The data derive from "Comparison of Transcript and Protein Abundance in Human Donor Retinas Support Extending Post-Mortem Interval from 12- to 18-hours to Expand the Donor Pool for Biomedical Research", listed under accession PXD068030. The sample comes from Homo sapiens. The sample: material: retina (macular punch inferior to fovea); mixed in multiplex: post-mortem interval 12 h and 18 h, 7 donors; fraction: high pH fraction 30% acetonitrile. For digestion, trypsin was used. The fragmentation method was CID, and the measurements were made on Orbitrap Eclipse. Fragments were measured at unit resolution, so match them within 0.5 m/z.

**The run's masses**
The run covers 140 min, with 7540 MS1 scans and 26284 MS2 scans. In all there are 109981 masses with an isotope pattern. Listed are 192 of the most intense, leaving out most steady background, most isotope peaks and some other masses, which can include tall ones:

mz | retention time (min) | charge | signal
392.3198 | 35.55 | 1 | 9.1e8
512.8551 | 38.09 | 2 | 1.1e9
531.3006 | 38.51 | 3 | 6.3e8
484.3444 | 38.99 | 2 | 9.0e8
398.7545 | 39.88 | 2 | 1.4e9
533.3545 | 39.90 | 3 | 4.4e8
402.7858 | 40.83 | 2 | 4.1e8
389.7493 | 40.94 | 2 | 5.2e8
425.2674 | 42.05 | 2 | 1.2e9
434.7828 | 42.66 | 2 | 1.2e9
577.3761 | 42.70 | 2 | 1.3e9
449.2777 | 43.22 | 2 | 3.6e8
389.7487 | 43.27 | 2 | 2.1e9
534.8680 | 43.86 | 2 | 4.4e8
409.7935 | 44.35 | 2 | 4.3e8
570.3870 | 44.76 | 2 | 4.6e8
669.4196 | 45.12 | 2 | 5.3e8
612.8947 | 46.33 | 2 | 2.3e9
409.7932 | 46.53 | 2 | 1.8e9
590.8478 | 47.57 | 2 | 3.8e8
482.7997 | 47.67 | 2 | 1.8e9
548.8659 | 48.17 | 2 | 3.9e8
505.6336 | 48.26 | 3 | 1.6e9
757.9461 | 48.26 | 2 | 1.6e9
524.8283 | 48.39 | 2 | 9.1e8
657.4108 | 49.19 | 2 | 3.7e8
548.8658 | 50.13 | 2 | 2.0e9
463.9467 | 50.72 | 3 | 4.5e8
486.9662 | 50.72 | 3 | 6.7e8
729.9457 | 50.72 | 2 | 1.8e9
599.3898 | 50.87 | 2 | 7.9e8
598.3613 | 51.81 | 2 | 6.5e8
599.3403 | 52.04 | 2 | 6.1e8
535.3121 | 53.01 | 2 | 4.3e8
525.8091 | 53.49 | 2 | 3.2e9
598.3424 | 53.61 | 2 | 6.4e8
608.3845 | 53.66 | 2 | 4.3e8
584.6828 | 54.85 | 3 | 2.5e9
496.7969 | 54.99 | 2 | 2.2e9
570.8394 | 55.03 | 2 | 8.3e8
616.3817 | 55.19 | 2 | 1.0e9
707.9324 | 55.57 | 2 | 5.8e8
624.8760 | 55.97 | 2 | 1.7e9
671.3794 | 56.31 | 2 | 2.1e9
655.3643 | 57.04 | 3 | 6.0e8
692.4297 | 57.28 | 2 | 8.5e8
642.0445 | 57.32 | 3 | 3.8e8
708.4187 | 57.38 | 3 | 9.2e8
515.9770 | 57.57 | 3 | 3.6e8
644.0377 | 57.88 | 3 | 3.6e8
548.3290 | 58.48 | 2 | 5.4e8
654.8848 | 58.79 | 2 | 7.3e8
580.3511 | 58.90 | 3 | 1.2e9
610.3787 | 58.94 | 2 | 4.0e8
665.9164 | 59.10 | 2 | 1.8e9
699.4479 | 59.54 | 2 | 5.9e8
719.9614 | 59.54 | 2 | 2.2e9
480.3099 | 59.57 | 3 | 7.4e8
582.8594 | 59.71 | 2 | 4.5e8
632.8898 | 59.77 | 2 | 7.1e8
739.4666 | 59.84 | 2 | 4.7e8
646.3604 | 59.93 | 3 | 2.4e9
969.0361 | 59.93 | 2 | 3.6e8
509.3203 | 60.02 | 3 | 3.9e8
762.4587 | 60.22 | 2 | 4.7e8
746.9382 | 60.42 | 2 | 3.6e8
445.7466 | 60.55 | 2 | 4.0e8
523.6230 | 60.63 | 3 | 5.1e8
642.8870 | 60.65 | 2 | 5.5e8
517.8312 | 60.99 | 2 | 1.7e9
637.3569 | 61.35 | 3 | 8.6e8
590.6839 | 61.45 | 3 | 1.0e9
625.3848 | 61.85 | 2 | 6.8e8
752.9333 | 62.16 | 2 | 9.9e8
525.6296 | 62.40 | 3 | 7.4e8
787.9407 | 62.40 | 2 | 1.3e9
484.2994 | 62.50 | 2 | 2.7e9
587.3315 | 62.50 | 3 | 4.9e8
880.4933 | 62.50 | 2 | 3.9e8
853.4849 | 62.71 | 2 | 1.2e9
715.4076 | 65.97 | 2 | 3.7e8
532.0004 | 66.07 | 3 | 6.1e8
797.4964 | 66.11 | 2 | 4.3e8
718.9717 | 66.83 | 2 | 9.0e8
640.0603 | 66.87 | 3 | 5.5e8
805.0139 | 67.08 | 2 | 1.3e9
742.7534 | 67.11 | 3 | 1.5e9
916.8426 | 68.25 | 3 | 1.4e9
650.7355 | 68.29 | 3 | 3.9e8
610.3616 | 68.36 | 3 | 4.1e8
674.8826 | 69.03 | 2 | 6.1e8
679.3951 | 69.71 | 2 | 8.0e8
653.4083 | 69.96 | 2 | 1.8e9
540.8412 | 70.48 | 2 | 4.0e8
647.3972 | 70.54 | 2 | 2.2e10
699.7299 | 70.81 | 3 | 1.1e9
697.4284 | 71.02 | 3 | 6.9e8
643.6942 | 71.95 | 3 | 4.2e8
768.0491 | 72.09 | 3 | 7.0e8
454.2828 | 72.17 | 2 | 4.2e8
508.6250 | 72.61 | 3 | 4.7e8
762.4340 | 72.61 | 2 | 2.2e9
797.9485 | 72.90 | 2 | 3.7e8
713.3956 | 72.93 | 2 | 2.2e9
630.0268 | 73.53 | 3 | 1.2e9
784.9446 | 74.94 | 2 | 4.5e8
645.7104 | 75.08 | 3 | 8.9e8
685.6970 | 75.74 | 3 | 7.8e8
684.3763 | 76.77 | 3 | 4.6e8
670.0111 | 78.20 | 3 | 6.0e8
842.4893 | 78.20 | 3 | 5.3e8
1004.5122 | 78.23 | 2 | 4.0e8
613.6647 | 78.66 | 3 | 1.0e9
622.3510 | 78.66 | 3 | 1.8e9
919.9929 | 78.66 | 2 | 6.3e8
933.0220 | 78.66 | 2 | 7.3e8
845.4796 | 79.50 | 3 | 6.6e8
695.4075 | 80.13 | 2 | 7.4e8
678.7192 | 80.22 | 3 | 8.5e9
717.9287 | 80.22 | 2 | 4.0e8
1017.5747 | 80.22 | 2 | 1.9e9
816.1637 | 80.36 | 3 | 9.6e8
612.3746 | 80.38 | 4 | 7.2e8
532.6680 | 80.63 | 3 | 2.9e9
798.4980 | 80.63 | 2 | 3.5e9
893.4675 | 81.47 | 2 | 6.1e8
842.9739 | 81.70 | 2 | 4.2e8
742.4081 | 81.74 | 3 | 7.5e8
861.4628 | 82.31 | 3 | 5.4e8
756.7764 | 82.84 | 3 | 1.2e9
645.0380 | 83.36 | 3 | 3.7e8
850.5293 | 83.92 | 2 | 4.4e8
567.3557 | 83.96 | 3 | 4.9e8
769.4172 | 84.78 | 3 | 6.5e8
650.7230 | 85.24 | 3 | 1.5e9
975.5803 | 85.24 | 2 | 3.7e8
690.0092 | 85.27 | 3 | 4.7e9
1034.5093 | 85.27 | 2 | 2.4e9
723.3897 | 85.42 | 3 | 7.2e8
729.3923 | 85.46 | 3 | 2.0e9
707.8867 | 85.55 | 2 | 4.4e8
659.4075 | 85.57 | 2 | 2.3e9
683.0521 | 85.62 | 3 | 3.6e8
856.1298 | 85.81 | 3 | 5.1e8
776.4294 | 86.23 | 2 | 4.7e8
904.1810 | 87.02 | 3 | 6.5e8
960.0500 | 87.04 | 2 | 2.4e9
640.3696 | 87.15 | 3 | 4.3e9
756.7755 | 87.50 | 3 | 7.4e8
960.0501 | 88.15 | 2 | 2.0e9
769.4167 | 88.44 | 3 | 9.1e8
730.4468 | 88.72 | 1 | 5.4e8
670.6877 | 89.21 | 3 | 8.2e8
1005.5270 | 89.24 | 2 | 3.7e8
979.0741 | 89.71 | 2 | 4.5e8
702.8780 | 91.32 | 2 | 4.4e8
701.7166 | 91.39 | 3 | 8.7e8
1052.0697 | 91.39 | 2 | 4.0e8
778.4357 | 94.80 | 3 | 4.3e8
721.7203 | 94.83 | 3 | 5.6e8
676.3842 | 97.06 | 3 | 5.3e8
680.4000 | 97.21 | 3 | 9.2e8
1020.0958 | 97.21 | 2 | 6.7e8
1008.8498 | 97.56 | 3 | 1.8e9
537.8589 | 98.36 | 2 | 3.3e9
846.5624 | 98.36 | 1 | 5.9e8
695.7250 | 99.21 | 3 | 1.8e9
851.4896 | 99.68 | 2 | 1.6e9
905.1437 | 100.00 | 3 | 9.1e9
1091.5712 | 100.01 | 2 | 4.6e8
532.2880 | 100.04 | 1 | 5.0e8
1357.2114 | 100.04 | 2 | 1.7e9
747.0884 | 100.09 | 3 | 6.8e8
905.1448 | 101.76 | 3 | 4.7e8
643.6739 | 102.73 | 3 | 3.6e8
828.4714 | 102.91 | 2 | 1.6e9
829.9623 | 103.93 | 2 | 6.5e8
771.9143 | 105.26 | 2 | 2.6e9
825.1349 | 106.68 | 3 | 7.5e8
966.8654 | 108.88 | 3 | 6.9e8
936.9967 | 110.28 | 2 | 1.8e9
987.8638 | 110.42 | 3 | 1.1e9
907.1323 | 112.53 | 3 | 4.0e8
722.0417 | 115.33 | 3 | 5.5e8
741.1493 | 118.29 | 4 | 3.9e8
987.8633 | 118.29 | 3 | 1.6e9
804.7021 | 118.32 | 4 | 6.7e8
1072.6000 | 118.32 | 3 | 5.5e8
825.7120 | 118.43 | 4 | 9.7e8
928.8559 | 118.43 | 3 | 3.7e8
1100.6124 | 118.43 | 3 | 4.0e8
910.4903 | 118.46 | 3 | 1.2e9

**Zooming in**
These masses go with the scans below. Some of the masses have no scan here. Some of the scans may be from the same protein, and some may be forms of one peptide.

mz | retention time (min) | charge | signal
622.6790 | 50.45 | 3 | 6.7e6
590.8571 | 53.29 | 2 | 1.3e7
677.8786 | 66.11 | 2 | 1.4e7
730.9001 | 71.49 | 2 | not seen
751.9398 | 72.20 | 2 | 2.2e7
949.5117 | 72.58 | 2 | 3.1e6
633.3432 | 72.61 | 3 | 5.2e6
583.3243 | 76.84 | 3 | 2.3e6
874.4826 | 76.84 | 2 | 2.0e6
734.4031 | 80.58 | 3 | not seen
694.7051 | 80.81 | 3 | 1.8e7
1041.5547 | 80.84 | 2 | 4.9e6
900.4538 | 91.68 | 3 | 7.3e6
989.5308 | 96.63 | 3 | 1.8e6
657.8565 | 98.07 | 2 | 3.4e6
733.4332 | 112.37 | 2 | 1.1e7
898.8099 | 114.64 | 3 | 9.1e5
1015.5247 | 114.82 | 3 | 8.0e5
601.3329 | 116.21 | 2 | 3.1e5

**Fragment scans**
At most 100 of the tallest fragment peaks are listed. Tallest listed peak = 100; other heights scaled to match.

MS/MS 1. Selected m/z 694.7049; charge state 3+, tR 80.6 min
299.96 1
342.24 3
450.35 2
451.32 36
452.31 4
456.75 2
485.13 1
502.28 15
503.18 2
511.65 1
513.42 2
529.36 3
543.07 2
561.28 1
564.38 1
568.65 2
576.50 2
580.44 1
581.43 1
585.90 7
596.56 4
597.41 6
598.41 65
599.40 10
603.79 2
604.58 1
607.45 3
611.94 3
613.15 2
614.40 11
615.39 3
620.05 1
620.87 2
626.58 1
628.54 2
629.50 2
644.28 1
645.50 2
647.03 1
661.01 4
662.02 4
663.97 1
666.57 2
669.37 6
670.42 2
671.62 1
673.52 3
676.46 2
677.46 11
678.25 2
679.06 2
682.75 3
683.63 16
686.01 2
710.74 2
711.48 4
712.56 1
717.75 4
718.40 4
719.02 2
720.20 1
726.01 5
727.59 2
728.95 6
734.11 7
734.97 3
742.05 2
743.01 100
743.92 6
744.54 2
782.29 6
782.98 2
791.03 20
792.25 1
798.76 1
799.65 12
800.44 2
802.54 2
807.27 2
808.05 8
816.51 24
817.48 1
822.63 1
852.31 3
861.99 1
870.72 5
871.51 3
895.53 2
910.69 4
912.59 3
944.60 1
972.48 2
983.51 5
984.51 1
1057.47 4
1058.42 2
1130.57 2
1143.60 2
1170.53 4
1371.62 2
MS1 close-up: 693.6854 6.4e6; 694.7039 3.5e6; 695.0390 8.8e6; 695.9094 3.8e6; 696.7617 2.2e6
First choice: NNLC[Carbamidomethyl]PSGSNIISNLFK[TMTpro]
Match confidence: 99%
Source protein: CD81 antigen (CD81, P60033)
Assigned peaks: 342.24 -> b3, 451.32 -> y1, 452.31 -> y1+i, 502.28 -> b4, 503.18 -> b4+i, 529.36 -> b10^2, 585.90 -> b11^2, 598.41 -> y2, 669.37 -> b6-NH3, 670.42 -> b6-NH3+i, 677.46 -> b13-H2O^2, 711.48 -> y3, 712.56 -> y3+i, 791.03 -> y12^2, 816.51 -> b15^2, 912.59 -> y5, 1057.47 -> b10, 1058.42 -> b10+i, 1170.53 -> b11, 1371.62 -> b13

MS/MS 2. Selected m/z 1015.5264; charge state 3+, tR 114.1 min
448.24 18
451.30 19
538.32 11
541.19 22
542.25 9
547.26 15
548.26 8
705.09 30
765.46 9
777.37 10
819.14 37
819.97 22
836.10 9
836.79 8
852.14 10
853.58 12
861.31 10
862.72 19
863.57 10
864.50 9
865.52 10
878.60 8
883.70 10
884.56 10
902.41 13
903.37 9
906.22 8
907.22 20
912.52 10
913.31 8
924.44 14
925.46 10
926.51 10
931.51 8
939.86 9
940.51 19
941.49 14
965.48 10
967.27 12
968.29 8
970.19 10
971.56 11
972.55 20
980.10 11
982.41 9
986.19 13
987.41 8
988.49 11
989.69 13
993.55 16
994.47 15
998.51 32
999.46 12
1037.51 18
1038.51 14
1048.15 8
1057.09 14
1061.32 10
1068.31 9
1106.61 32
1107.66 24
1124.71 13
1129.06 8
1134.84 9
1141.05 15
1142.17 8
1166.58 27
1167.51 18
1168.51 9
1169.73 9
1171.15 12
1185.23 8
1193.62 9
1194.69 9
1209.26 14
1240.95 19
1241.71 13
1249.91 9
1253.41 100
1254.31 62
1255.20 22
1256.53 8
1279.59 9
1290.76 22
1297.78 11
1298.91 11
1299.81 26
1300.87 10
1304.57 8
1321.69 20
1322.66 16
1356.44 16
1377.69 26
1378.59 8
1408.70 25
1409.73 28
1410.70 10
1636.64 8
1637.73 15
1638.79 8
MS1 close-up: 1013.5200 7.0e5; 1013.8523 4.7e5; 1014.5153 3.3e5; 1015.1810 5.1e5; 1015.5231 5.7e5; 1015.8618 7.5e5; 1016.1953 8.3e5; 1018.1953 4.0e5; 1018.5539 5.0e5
First choice: [TMTpro]-FLDALELSQSPM[Oxidation]LLELM[Oxidation]TEVLC[Carbamidomethyl]R
Match confidence: 99%
Source protein: DNA-dependent protein kinase catalytic subunit (PRKDC, P78527)
Assigned peaks: 448.24 -> y3, 547.26 -> y4, 705.09 -> b10^2, 777.37 -> y6, 819.14 -> y13^2, 883.70 -> b13^2, 924.44 -> y7, 925.46 -> y7+i, 970.19 -> y16^2, 993.55 -> b6, 1037.51 -> y8, 1038.51 -> y8+i, 1061.32 -> b16^2, 1106.61 -> b7, 1107.66 -> b7+i, 1134.84 -> b17^2, 1166.58 -> y9, 1167.51 -> y9+i, 1185.23 -> b18^2, 1193.62 -> b8, 1249.91 -> b19^2, 1279.59 -> y10, 1321.69 -> b9, 1322.66 -> b9+i, 1408.70 -> b10, 1409.73 -> b10+i

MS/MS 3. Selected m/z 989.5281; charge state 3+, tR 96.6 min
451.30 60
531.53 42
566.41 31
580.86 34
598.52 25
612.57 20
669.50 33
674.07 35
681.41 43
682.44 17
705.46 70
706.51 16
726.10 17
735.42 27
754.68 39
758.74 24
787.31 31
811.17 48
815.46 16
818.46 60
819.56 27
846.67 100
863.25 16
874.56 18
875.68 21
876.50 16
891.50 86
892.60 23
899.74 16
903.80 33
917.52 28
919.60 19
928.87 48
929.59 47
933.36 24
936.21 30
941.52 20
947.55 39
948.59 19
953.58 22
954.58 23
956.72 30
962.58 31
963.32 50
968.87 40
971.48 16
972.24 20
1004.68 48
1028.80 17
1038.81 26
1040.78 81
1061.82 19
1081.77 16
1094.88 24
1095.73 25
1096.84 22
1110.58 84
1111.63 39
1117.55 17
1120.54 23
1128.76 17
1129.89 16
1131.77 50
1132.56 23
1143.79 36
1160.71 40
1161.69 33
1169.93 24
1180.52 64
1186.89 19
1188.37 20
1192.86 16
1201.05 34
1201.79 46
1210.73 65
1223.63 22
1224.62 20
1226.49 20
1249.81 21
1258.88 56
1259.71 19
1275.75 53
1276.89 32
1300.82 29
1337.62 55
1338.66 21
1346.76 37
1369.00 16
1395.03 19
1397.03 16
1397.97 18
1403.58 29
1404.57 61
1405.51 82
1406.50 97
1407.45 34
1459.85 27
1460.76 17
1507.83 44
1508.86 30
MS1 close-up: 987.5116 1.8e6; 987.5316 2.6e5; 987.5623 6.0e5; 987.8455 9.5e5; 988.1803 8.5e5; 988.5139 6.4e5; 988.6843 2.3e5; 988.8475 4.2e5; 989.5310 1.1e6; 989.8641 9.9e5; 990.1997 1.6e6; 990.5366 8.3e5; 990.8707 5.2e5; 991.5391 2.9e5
First choice: [TMTpro]-GTELWLGVDALGLNIYEHDDK[TMTpro]
Match confidence: 99%
Source protein: Radixin (RDX, P35241)
Assigned peaks: 451.30 -> y1, 566.41 -> y2, 612.57 -> y7^2, 669.50 -> y8^2, 674.07 -> b10^2, 681.41 -> y3, 682.44 -> y3+i, 705.46 -> b4, 706.51 -> b4+i, 726.10 -> y9^2, 754.68 -> y10^2, 811.17 -> y11^2, 815.46 -> b13^2, 818.46 -> y4, 819.56 -> y4+i, 846.67 -> y12^2, 891.50 -> b5, 892.60 -> b5+i, 903.80 -> y13^2, 947.55 -> y5, 948.59 -> y5+i, 953.58 -> y14^2, 1004.68 -> b6, 1038.81 -> y16^2, 1110.58 -> y6, 1111.63 -> y6+i, 1131.77 -> y17^2, 1143.79 -> b18^2, 1160.71 -> b8, 1161.69 -> b8+i, 1188.37 -> y18^2, 1201.05 -> b19^2, 1223.63 -> y7, 1224.62 -> y7+i, 1249.81 -> b20-H2O^2, 1258.88 -> b20^2, 1275.75 -> b9, 1276.89 -> b9+i, 1337.62 -> y8, 1338.66 -> y8+i, 1346.76 -> b10, 1459.85 -> b11, 1460.76 -> b11+i, 1507.83 -> y10, 1508.86 -> y10+i

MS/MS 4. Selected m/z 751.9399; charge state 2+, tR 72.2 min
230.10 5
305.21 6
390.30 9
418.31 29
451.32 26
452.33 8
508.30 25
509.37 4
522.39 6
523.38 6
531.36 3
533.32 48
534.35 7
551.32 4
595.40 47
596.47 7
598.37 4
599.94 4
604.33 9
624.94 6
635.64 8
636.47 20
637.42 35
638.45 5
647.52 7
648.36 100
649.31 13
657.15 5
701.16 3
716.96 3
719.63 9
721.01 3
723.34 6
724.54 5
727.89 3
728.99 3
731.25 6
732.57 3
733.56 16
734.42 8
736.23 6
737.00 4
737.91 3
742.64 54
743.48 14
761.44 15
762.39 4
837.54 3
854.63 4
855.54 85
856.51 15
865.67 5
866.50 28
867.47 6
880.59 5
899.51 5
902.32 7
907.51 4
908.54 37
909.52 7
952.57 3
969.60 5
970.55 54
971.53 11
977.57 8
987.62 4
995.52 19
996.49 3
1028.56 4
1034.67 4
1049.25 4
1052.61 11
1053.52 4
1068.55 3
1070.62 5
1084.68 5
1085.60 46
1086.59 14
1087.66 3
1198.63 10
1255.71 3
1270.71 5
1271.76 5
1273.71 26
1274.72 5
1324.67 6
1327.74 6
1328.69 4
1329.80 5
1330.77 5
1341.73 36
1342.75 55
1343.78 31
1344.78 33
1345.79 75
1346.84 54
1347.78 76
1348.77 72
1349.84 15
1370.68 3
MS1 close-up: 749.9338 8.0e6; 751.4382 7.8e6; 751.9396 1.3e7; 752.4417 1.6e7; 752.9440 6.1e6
First choice: [TMTpro]-IDDLFSGK[TMTpro]
Match confidence: 99%
Source protein: CD81 antigen (CD81, P60033)
Assigned peaks: 390.30 -> a1, 418.31 -> b1, 451.32 -> y1, 452.33 -> y1+i, 508.30 -> y2, 509.37 -> y2+i, 533.32 -> b2, 534.35 -> b2+i, 595.40 -> y3, 596.47 -> y3+i, 648.36 -> b3, 649.31 -> b3+i, 761.44 -> b4, 762.39 -> b4+i, 837.54 -> y5-H2O, 855.54 -> y5, 856.51 -> y5+i, 908.54 -> b5, 909.52 -> b5+i, 952.57 -> y6-H2O, 970.55 -> y6, 971.53 -> y6+i, 977.57 -> b6-H2O, 995.52 -> b6, 996.49 -> b6+i, 1052.61 -> b7, 1053.52 -> b7+i, 1068.55 -> y7-NH3, 1085.60 -> y7, 1086.59 -> y7+i

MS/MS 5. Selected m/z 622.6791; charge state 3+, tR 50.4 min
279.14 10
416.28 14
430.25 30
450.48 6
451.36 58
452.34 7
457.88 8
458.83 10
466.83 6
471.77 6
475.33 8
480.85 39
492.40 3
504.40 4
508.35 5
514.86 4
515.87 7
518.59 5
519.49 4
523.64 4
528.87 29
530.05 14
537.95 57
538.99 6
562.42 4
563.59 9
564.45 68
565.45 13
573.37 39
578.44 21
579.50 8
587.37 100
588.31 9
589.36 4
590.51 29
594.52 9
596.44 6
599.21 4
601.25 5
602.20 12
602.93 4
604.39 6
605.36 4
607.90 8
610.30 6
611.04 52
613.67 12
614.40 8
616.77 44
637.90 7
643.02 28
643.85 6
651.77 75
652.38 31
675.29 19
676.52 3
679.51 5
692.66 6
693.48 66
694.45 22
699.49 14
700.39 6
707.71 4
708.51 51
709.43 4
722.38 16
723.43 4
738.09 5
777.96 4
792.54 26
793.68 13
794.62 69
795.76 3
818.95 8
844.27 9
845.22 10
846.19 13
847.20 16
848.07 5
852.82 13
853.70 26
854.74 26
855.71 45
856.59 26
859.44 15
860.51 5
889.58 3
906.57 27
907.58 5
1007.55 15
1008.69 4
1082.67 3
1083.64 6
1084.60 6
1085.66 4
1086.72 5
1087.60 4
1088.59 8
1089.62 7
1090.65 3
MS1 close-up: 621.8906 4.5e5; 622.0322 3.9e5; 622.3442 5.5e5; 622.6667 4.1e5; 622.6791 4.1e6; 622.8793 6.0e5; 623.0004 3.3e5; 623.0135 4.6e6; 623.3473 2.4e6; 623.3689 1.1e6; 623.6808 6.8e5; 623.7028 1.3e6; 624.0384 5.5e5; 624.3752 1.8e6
First choice: [TMTpro]-WC[Carbamidomethyl]AHTNVELK[TMTpro]
Match confidence: 99%
Source protein: DNA-dependent protein kinase catalytic subunit (PRKDC, P78527)
Assigned peaks: 430.25 -> b4^2, 451.36 -> y1, 452.34 -> y1+i, 480.85 -> b5^2, 504.40 -> y6^2, 528.87 -> b6-H2O^2, 537.95 -> b6^2, 564.45 -> y2, 565.45 -> y2+i, 578.44 -> b7-H2O^2, 587.37 -> b7^2, 616.77 -> prec-H2O^3, 643.02 -> b8-H2O^2, 651.77 -> b8^2, 693.48 -> y3, 694.45 -> y3+i, 699.49 -> b9-H2O^2, 708.51 -> b9^2, 722.38 -> b3, 723.43 -> b3+i, 792.54 -> y4, 793.68 -> y4+i, 859.44 -> b4, 860.51 -> b4+i, 906.57 -> y5, 907.58 -> y5+i, 1007.55 -> y6, 1008.69 -> y6+i

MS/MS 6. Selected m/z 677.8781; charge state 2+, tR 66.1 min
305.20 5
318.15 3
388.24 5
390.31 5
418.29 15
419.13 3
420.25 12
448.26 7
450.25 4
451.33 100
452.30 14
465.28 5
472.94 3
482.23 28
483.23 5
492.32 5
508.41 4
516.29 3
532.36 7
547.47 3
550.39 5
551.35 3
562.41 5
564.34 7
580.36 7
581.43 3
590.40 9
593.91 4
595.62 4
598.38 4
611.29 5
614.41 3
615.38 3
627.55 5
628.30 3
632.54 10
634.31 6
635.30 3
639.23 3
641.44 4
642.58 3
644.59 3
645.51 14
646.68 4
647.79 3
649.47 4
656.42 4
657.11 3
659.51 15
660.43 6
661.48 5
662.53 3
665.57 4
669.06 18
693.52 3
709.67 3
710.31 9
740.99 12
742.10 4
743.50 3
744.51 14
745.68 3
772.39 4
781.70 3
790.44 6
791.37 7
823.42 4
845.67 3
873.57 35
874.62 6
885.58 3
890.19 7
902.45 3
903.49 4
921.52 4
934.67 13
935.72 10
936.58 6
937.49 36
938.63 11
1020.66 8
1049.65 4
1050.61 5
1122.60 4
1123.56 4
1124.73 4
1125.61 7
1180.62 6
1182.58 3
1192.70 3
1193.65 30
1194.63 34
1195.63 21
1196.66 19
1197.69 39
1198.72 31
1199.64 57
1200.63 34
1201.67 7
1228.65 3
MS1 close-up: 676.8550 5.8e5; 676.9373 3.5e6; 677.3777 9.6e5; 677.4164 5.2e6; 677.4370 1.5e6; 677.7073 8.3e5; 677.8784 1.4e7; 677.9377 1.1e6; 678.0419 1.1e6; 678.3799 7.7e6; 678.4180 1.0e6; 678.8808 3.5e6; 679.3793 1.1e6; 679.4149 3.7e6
First choice: [TMTpro]-INLVEFC[Carbamidomethyl]R
Match confidence: 99%
Source protein: DNA-dependent protein kinase catalytic subunit (PRKDC, P78527)
Assigned peaks: 318.15 -> y2-NH3, 390.31 -> a1, 418.29 -> b1, 419.13 -> b1+i, 482.23 -> y3, 483.23 -> y3+i, 532.36 -> b2, 611.29 -> y4, 645.51 -> b3, 646.68 -> b3+i, 669.06 -> prec-H2O^2, 710.31 -> y5, 744.51 -> b4, 745.68 -> b4+i, 823.42 -> y6, 873.57 -> b5, 874.62 -> b5+i, 937.49 -> y7, 938.63 -> y7+i, 1020.66 -> b6, 1180.62 -> b7

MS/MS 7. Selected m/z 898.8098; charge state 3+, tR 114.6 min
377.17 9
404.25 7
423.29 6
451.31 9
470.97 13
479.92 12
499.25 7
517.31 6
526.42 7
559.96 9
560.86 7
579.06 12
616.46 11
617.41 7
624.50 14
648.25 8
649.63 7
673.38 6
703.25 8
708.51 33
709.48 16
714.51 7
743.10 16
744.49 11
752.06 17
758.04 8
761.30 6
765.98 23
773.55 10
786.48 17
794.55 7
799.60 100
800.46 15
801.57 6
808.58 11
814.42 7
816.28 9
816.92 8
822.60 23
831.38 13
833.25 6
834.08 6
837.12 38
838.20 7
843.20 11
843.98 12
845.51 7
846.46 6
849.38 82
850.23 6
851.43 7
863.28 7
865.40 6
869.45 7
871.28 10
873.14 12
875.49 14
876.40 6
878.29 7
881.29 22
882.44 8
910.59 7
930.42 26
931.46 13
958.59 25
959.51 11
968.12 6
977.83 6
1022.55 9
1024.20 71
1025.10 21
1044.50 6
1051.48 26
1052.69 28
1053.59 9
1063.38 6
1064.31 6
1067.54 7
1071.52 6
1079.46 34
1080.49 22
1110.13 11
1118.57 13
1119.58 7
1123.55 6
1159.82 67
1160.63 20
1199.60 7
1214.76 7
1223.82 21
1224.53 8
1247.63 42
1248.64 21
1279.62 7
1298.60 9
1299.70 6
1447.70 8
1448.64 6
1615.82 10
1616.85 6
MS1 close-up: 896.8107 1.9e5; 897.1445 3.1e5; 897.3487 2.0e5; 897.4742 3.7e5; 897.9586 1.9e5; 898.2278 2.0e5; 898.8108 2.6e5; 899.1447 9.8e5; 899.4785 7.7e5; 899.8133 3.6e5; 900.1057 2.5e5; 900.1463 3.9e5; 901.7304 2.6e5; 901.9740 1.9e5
First choice: [TMTpro]-VLVQTLC[Carbamidomethyl]EPASIGFNIGDVQVM
Match confidence: 90%
Source protein: DNA-dependent protein kinase catalytic subunit (PRKDC, P78527)
Assigned peaks: 377.17 -> y3, 404.25 -> b1, 499.25 -> b2-H2O, 517.31 -> b2, 559.96 -> b7^2, 616.46 -> b3, 624.50 -> b8^2, 648.25 -> y6, 708.51 -> b10^2, 743.10 -> b11-H2O^2, 744.49 -> b4, 752.06 -> b11^2, 761.30 -> y7, 799.60 -> b12-H2O^2, 808.58 -> b12^2, 837.12 -> b13^2, 845.51 -> b5, 875.49 -> y8, 876.40 -> y8+i, 910.59 -> b14^2, 958.59 -> b6, 959.51 -> b6+i, 1022.55 -> y9, 1024.20 -> b16^2, 1052.69 -> b17^2, 1079.46 -> y10, 1080.49 -> y10+i, 1110.13 -> b18^2, 1118.57 -> b7, 1119.58 -> b7+i, 1159.82 -> b19^2, 1214.76 -> b20-H2O^2, 1223.82 -> b20^2, 1247.63 -> b8, 1248.64 -> b8+i, 1279.62 -> y12, 1447.70 -> y14, 1448.64 -> y14+i, 1615.82 -> b12, 1616.85 -> b12+i

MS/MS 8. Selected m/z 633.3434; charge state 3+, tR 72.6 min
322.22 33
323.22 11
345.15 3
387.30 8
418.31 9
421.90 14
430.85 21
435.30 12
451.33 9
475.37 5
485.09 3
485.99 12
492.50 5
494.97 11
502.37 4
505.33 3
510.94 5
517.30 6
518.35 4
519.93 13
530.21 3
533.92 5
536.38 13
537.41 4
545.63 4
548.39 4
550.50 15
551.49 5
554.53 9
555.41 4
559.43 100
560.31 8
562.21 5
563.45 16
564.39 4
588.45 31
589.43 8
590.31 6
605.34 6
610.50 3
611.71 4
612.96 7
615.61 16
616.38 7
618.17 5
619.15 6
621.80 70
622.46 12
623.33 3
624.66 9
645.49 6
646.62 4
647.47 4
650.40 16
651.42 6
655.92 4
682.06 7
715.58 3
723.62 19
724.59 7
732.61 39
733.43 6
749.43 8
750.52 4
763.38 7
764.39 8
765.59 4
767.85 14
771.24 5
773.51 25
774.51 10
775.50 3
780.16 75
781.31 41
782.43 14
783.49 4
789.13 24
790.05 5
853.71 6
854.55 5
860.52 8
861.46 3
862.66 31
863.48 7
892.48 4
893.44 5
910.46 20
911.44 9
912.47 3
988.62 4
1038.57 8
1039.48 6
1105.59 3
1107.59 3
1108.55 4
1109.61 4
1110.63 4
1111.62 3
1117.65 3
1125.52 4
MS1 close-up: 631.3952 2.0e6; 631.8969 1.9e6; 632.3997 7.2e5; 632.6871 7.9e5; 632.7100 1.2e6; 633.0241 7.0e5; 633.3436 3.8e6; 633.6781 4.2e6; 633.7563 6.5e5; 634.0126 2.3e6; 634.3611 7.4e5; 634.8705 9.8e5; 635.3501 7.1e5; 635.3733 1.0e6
First choice: [TMTpro]-LGIGQSQEMNTLFR
Match confidence: 99%
Source protein: La-related protein 1 (LARP1, Q6PKG0) (or a close relative)
Assigned peaks: 322.22 -> y2, 418.31 -> b1, 435.30 -> y3, 475.37 -> b2, 485.99 -> b7-H2O^2, 494.97 -> b7^2, 519.93 -> y8^2, 536.38 -> y4, 537.41 -> y4+i, 550.50 -> b8-H2O^2, 554.53 -> y9-H2O^2, 559.43 -> b8^2, 563.45 -> y9^2, 588.45 -> b3, 589.43 -> b3+i, 645.49 -> b4, 650.40 -> y5, 651.42 -> y5+i, 655.92 -> y11^2, 723.62 -> b11-H2O^2, 732.61 -> b11^2, 763.38 -> y6-H2O, 764.39 -> y6-NH3, 773.51 -> b5, 774.51 -> b5+i, 780.16 -> b12-H2O^2, 789.13 -> b12^2, 860.52 -> b6, 861.46 -> b6+i, 862.66 -> b13^2, 910.46 -> y7, 911.44 -> y7+i, 988.62 -> b7, 1038.57 -> y8, 1039.48 -> y8+i, 1117.65 -> b8, 1125.52 -> y9

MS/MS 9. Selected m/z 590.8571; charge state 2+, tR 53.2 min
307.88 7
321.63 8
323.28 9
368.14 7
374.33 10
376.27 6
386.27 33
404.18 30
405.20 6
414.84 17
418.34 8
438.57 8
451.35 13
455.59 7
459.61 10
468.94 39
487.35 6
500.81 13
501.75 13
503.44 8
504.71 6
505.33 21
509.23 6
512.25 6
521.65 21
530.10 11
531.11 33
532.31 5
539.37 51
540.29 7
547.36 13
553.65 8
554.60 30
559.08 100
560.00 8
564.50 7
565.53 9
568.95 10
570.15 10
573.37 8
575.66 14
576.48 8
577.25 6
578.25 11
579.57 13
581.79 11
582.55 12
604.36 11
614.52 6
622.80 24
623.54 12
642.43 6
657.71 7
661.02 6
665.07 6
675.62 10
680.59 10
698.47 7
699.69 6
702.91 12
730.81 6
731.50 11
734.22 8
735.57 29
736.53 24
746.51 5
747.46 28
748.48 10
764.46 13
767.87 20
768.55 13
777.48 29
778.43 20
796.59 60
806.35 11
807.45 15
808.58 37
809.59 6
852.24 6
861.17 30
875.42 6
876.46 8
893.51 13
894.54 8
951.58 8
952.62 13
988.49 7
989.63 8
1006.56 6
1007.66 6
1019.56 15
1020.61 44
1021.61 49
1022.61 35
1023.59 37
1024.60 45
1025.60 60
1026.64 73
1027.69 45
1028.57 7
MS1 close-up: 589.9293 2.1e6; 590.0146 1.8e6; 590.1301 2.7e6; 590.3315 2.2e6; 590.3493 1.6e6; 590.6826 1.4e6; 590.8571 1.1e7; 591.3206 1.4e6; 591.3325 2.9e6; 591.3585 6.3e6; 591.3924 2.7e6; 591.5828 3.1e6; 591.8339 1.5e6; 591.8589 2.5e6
First choice: [TMTpro]-VTVMASLR
Match confidence: 90%
Source protein: DNA-dependent protein kinase catalytic subunit (PRKDC, P78527)
Assigned peaks: 376.27 -> a1, 404.18 -> b1, 405.20 -> b1+i, 487.35 -> b2-H2O, 505.33 -> b2, 581.79 -> prec-H2O^2, 604.36 -> b3, 735.57 -> b4, 777.48 -> y7, 806.35 -> b5, 875.42 -> b6-H2O, 893.51 -> b6, 894.54 -> b6+i, 988.49 -> b7-H2O, 1006.56 -> b7

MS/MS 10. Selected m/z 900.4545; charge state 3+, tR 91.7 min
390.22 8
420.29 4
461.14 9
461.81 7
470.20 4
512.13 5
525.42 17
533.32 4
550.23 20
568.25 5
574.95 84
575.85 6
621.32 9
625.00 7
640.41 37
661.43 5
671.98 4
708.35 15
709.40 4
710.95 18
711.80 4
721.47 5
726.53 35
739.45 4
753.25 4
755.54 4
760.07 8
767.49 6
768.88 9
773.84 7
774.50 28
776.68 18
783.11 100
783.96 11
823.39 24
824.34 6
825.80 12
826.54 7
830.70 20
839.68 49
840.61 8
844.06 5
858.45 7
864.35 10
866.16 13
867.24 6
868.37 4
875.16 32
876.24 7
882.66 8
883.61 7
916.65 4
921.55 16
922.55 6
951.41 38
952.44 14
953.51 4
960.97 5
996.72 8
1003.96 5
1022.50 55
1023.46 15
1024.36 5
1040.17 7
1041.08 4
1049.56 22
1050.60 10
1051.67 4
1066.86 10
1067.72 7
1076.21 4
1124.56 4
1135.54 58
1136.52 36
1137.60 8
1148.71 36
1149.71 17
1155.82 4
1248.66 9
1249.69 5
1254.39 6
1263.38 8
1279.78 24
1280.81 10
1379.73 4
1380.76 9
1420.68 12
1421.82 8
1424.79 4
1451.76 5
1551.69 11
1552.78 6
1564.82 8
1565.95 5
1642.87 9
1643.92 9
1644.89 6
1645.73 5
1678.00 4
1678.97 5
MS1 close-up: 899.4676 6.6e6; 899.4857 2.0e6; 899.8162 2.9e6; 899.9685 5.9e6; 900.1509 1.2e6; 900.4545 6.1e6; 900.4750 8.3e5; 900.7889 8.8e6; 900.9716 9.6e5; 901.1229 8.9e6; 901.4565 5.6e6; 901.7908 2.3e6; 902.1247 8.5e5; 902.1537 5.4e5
First choice: [TMTpro]-VEQLFQVMN[Deamidated]GILAQDSAC[Carbamidomethyl]SQR
Match confidence: 95%
Source protein: DNA-dependent protein kinase catalytic subunit (PRKDC, P78527)
Assigned peaks: 390.22 -> y3, 525.42 -> b6^2, 533.32 -> b2, 550.23 -> y4, 568.25 -> y10^2, 574.95 -> b7^2, 621.32 -> y5, 625.00 -> y11^2, 640.41 -> b8^2, 661.43 -> b3, 708.35 -> y6, 709.40 -> y6+i, 710.95 -> y13^2, 726.53 -> b10^2, 774.50 -> b4, 776.68 -> y14^2, 783.11 -> b11^2, 823.39 -> y7, 824.34 -> y7+i, 825.80 -> y15^2, 830.70 -> b12-H2O^2, 839.68 -> b12^2, 866.16 -> b13-H2O^2, 875.16 -> b13^2, 921.55 -> b5, 922.55 -> b5+i, 951.41 -> y8, 952.44 -> y8+i, 996.72 -> b15^2, 1022.50 -> y9, 1023.46 -> y9+i, 1040.17 -> b16^2, 1049.56 -> b6, 1050.60 -> b6+i, 1066.86 -> b17-H2O^2, 1135.54 -> y10, 1136.52 -> y10+i, 1148.71 -> b7 or y20^2, 1248.66 -> y11, 1249.69 -> y11+i, 1279.78 -> b8, 1280.81 -> b8+i, 1420.68 -> y13, 1421.82 -> y13+i, 1451.76 -> b10, 1551.69 -> y14, 1552.78 -> y14+i, 1564.82 -> b11, 1565.95 -> b11+i, 1678.00 -> b12, 1678.97 -> b12+i

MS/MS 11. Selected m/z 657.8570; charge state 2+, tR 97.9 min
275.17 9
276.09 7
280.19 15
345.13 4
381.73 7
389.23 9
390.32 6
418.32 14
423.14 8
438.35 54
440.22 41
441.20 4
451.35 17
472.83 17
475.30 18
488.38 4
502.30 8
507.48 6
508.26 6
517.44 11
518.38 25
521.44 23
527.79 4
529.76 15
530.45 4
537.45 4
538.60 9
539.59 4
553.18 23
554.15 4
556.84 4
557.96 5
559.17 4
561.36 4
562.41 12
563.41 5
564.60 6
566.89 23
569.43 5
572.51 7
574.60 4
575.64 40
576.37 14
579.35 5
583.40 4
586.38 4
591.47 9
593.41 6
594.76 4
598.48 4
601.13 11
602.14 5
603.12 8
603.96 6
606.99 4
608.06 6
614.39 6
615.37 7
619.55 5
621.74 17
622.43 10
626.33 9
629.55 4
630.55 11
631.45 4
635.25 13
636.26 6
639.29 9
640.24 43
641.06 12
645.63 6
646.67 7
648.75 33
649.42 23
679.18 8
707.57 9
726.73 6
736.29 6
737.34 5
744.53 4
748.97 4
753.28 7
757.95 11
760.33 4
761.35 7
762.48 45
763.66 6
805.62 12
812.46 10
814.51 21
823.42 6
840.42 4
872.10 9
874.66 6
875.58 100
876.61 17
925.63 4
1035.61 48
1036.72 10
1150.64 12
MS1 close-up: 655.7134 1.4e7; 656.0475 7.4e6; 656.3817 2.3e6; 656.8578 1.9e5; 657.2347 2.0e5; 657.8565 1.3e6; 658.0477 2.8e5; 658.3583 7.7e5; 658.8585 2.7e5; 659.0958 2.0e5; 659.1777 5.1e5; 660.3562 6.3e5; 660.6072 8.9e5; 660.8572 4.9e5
First choice: [TMTpro]-GLSSLLC[Carbamidomethyl]NF
Match confidence: 99%
Source protein: DNA-dependent protein kinase catalytic subunit (PRKDC, P78527)
Assigned peaks: 280.19 -> y2, 423.14 -> y3-NH3, 440.22 -> y3, 441.20 -> y3+i, 475.30 -> b2, 553.18 -> y4, 554.15 -> y4+i, 562.41 -> b3, 563.41 -> b3+i, 648.75 -> prec-H2O^2, 744.53 -> b5-H2O, 762.48 -> b5, 763.66 -> b5+i, 823.42 -> y7-NH3, 840.42 -> y7, 875.58 -> b6, 876.61 -> b6+i, 1035.61 -> b7, 1036.72 -> b7+i

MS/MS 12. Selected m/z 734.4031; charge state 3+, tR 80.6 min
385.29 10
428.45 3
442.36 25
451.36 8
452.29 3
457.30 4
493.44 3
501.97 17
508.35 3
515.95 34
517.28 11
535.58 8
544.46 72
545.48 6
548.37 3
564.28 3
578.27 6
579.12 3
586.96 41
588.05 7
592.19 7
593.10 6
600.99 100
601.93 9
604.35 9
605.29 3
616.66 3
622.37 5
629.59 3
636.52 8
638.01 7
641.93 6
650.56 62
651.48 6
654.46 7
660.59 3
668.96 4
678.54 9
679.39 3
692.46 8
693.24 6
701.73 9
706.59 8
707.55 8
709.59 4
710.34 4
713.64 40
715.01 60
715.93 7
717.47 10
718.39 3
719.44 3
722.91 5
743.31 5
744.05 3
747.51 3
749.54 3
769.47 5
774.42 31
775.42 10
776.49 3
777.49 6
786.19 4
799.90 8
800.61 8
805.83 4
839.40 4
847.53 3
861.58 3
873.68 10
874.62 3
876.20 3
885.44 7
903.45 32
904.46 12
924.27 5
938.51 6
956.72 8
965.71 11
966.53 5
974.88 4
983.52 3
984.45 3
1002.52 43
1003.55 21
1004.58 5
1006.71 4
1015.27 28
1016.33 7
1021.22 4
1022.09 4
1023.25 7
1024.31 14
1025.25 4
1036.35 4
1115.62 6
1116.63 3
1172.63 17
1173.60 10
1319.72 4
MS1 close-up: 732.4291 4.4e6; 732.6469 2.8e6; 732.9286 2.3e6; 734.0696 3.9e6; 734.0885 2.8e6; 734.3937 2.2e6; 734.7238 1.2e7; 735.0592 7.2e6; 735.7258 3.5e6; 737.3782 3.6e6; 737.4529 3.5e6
First choice: no peptide assigned

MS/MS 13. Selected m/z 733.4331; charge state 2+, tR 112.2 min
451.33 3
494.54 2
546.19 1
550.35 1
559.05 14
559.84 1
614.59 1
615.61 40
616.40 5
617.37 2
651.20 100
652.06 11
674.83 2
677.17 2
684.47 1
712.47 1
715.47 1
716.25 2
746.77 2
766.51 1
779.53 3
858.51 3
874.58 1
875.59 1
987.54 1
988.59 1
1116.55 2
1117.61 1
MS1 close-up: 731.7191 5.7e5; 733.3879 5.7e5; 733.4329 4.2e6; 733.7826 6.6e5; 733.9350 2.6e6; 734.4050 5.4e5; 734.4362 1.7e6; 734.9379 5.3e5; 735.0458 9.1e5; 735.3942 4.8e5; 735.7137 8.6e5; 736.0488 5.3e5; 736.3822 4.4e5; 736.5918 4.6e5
First choice: [TMTpro]-QLASGLLELAF
Match confidence: 90%
Source protein: DNA-dependent protein kinase catalytic subunit (PRKDC, P78527)
Assigned peaks: 617.37 -> b3, 987.54 -> b7, 1116.55 -> b8, 1117.61 -> b8+i

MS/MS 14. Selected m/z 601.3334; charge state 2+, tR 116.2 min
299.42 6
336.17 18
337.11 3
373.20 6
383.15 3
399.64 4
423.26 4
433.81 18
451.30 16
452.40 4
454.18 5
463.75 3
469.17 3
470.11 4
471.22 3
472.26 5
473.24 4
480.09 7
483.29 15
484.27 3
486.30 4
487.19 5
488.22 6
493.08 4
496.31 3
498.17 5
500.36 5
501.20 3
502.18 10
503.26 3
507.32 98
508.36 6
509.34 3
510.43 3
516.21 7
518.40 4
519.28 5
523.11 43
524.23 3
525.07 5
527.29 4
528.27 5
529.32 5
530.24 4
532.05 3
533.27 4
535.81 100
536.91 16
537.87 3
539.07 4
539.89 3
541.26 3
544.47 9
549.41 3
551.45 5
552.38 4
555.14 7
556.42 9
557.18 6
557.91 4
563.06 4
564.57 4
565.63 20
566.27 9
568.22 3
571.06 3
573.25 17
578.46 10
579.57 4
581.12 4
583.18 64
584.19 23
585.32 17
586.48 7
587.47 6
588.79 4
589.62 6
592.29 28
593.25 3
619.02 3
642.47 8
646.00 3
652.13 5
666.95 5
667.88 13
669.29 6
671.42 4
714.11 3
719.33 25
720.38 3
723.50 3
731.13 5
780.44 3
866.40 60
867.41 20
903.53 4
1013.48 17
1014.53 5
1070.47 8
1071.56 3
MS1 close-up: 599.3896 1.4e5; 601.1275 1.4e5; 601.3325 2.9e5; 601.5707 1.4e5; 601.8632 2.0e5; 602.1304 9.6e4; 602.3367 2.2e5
First choice: [TMTpro]-EVWFFGL
Match confidence: 98%
Source protein: Radixin (RDX, P35241) (or a close relative)
Assigned peaks: 336.17 -> y3, 483.29 -> y4, 484.27 -> y4+i, 533.27 -> b2, 592.29 -> prec-H2O^2, 669.29 -> y5, 719.33 -> b3, 720.38 -> b3+i, 866.40 -> b4, 867.41 -> b4+i, 1013.48 -> b5, 1014.53 -> b5+i, 1070.47 -> b6, 1071.56 -> b6+i

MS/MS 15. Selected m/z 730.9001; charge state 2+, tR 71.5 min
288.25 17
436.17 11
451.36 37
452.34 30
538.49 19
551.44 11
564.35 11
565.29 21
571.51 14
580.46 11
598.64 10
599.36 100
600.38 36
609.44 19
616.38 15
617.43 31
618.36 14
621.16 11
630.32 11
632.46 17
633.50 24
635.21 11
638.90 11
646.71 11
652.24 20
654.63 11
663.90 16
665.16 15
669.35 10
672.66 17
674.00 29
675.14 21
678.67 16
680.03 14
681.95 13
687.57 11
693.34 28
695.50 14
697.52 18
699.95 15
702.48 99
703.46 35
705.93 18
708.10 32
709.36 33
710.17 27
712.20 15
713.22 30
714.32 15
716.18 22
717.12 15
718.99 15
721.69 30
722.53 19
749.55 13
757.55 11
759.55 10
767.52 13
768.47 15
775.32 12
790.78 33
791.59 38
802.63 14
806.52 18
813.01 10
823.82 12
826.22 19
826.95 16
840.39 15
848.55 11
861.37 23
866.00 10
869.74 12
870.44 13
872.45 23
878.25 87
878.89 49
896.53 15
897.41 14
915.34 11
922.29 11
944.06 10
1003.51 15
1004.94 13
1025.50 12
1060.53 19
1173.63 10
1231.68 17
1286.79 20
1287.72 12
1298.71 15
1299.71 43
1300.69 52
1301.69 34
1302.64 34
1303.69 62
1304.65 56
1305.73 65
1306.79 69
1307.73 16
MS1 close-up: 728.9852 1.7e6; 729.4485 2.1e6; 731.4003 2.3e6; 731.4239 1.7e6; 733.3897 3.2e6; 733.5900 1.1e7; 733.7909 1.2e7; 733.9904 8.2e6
First choice: [TMTpro]-MEQFYGIIR
Match confidence: 90%
Source protein: DNA-dependent protein kinase catalytic subunit (PRKDC, P78527)
Assigned peaks: 288.25 -> y2, 436.17 -> b1, 565.29 -> b2, 693.34 -> b3, 768.47 -> y6, 840.39 -> b4, 896.53 -> y7, 1003.51 -> b5, 1025.50 -> y8, 1060.53 -> b6, 1173.63 -> b7, 1286.79 -> b8, 1287.72 -> b8+i

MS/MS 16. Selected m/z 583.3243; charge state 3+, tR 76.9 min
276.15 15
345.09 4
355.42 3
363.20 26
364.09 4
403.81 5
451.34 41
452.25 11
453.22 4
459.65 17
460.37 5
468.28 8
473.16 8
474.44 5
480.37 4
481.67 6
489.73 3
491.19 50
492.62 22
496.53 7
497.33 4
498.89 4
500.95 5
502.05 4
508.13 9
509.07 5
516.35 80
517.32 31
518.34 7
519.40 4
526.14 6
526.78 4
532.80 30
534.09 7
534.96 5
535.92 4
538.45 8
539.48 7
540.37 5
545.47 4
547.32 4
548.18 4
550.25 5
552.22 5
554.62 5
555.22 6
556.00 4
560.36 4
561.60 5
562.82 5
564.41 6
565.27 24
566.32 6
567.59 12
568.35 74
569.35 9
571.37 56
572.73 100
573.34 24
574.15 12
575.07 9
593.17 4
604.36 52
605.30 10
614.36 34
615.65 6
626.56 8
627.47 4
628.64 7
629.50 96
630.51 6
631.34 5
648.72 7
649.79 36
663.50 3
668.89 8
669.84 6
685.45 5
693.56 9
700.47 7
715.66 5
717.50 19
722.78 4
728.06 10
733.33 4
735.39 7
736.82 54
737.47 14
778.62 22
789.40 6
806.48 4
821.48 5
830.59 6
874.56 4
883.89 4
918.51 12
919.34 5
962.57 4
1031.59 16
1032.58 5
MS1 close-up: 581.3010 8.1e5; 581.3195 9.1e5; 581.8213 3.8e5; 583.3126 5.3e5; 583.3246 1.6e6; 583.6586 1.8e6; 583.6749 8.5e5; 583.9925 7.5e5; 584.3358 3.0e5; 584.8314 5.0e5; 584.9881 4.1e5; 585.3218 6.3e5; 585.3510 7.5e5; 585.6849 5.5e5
First choice: [TMTpro]-SFSYELILQSTR
Match confidence: 90%
Source protein: DNA-dependent protein kinase catalytic subunit (PRKDC, P78527)
Assigned peaks: 276.15 -> y2, 363.20 -> y3, 364.09 -> y3+i, 491.19 -> y4, 516.35 -> b6^2, 572.73 -> b7^2, 604.36 -> y5, 629.50 -> b8^2, 693.56 -> b9^2, 717.50 -> y6, 728.06 -> b10-H2O^2, 736.82 -> b10^2, 778.62 -> b11-H2O^2, 789.40 -> b4, 830.59 -> y7, 918.51 -> b5, 919.34 -> b5+i, 1031.59 -> b6, 1032.58 -> b6+i

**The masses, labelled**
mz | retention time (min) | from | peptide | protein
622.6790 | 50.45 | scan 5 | [TMTpro]-WC[Carbamidomethyl]AHTNVELK[TMTpro] | PRKDC
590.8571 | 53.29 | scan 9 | [TMTpro]-VTVMASLR | PRKDC
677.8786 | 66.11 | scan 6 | [TMTpro]-INLVEFC[Carbamidomethyl]R | PRKDC
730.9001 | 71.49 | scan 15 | [TMTpro]-MEQFYGIIR | PRKDC
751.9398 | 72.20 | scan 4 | [TMTpro]-IDDLFSGK[TMTpro] | CD81
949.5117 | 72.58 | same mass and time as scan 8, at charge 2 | [TMTpro]-LGIGQSQEMNTLFR | LARP1 (or a close relative)
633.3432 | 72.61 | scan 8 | [TMTpro]-LGIGQSQEMNTLFR | LARP1 (or a close relative)
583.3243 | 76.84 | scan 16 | [TMTpro]-SFSYELILQSTR | PRKDC
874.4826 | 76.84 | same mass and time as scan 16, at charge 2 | [TMTpro]-SFSYELILQSTR | PRKDC
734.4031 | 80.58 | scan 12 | unassigned | -
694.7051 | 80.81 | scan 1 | NNLC[Carbamidomethyl]PSGSNIISNLFK[TMTpro] | CD81
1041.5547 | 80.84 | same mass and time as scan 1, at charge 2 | NNLC[Carbamidomethyl]PSGSNIISNLFK[TMTpro] | CD81
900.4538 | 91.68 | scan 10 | [TMTpro]-VEQLFQVMN[Deamidated]GILAQDSAC[Carbamidomethyl]SQR | PRKDC
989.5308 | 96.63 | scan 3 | [TMTpro]-GTELWLGVDALGLNIYEHDDK[TMTpro] | RDX
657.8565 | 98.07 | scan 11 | [TMTpro]-GLSSLLC[Carbamidomethyl]NF | PRKDC
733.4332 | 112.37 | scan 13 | [TMTpro]-QLASGLLELAF | PRKDC
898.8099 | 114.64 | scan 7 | [TMTpro]-VLVQTLC[Carbamidomethyl]EPASIGFNIGDVQVM | PRKDC
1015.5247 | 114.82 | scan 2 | [TMTpro]-FLDALELSQSPM[Oxidation]LLELM[Oxidation]TEVLC[Carbamidomethyl]R | PRKDC
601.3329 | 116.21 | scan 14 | [TMTpro]-EVWFFGL | RDX (or a close relative)

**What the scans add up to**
- Scans 1 and 4: 2 peptides of CD81 antigen (CD81, P60033). These scans cover residues 172-187 and 194-201 of its 236 residues.
- Scans 2, 5, 6, 7, 9, 10, 11, 13, 15 and 16: 10 peptides of DNA-dependent protein kinase catalytic subunit (PRKDC, P78527). These scans cover residues 226-234, 300-309, 342-350, 624-631, 648-659, 1371-1392, 1509-1519, 1746-1768, 3726-3733 and 3764-3784 of its 4128 residues.
- Scans 3 and 14: 2 peptides of Radixin (RDX, P35241). These scans cover residues 41-47 and 213-233 of its 583 residues. 1 of the peptides could also come from a close relative.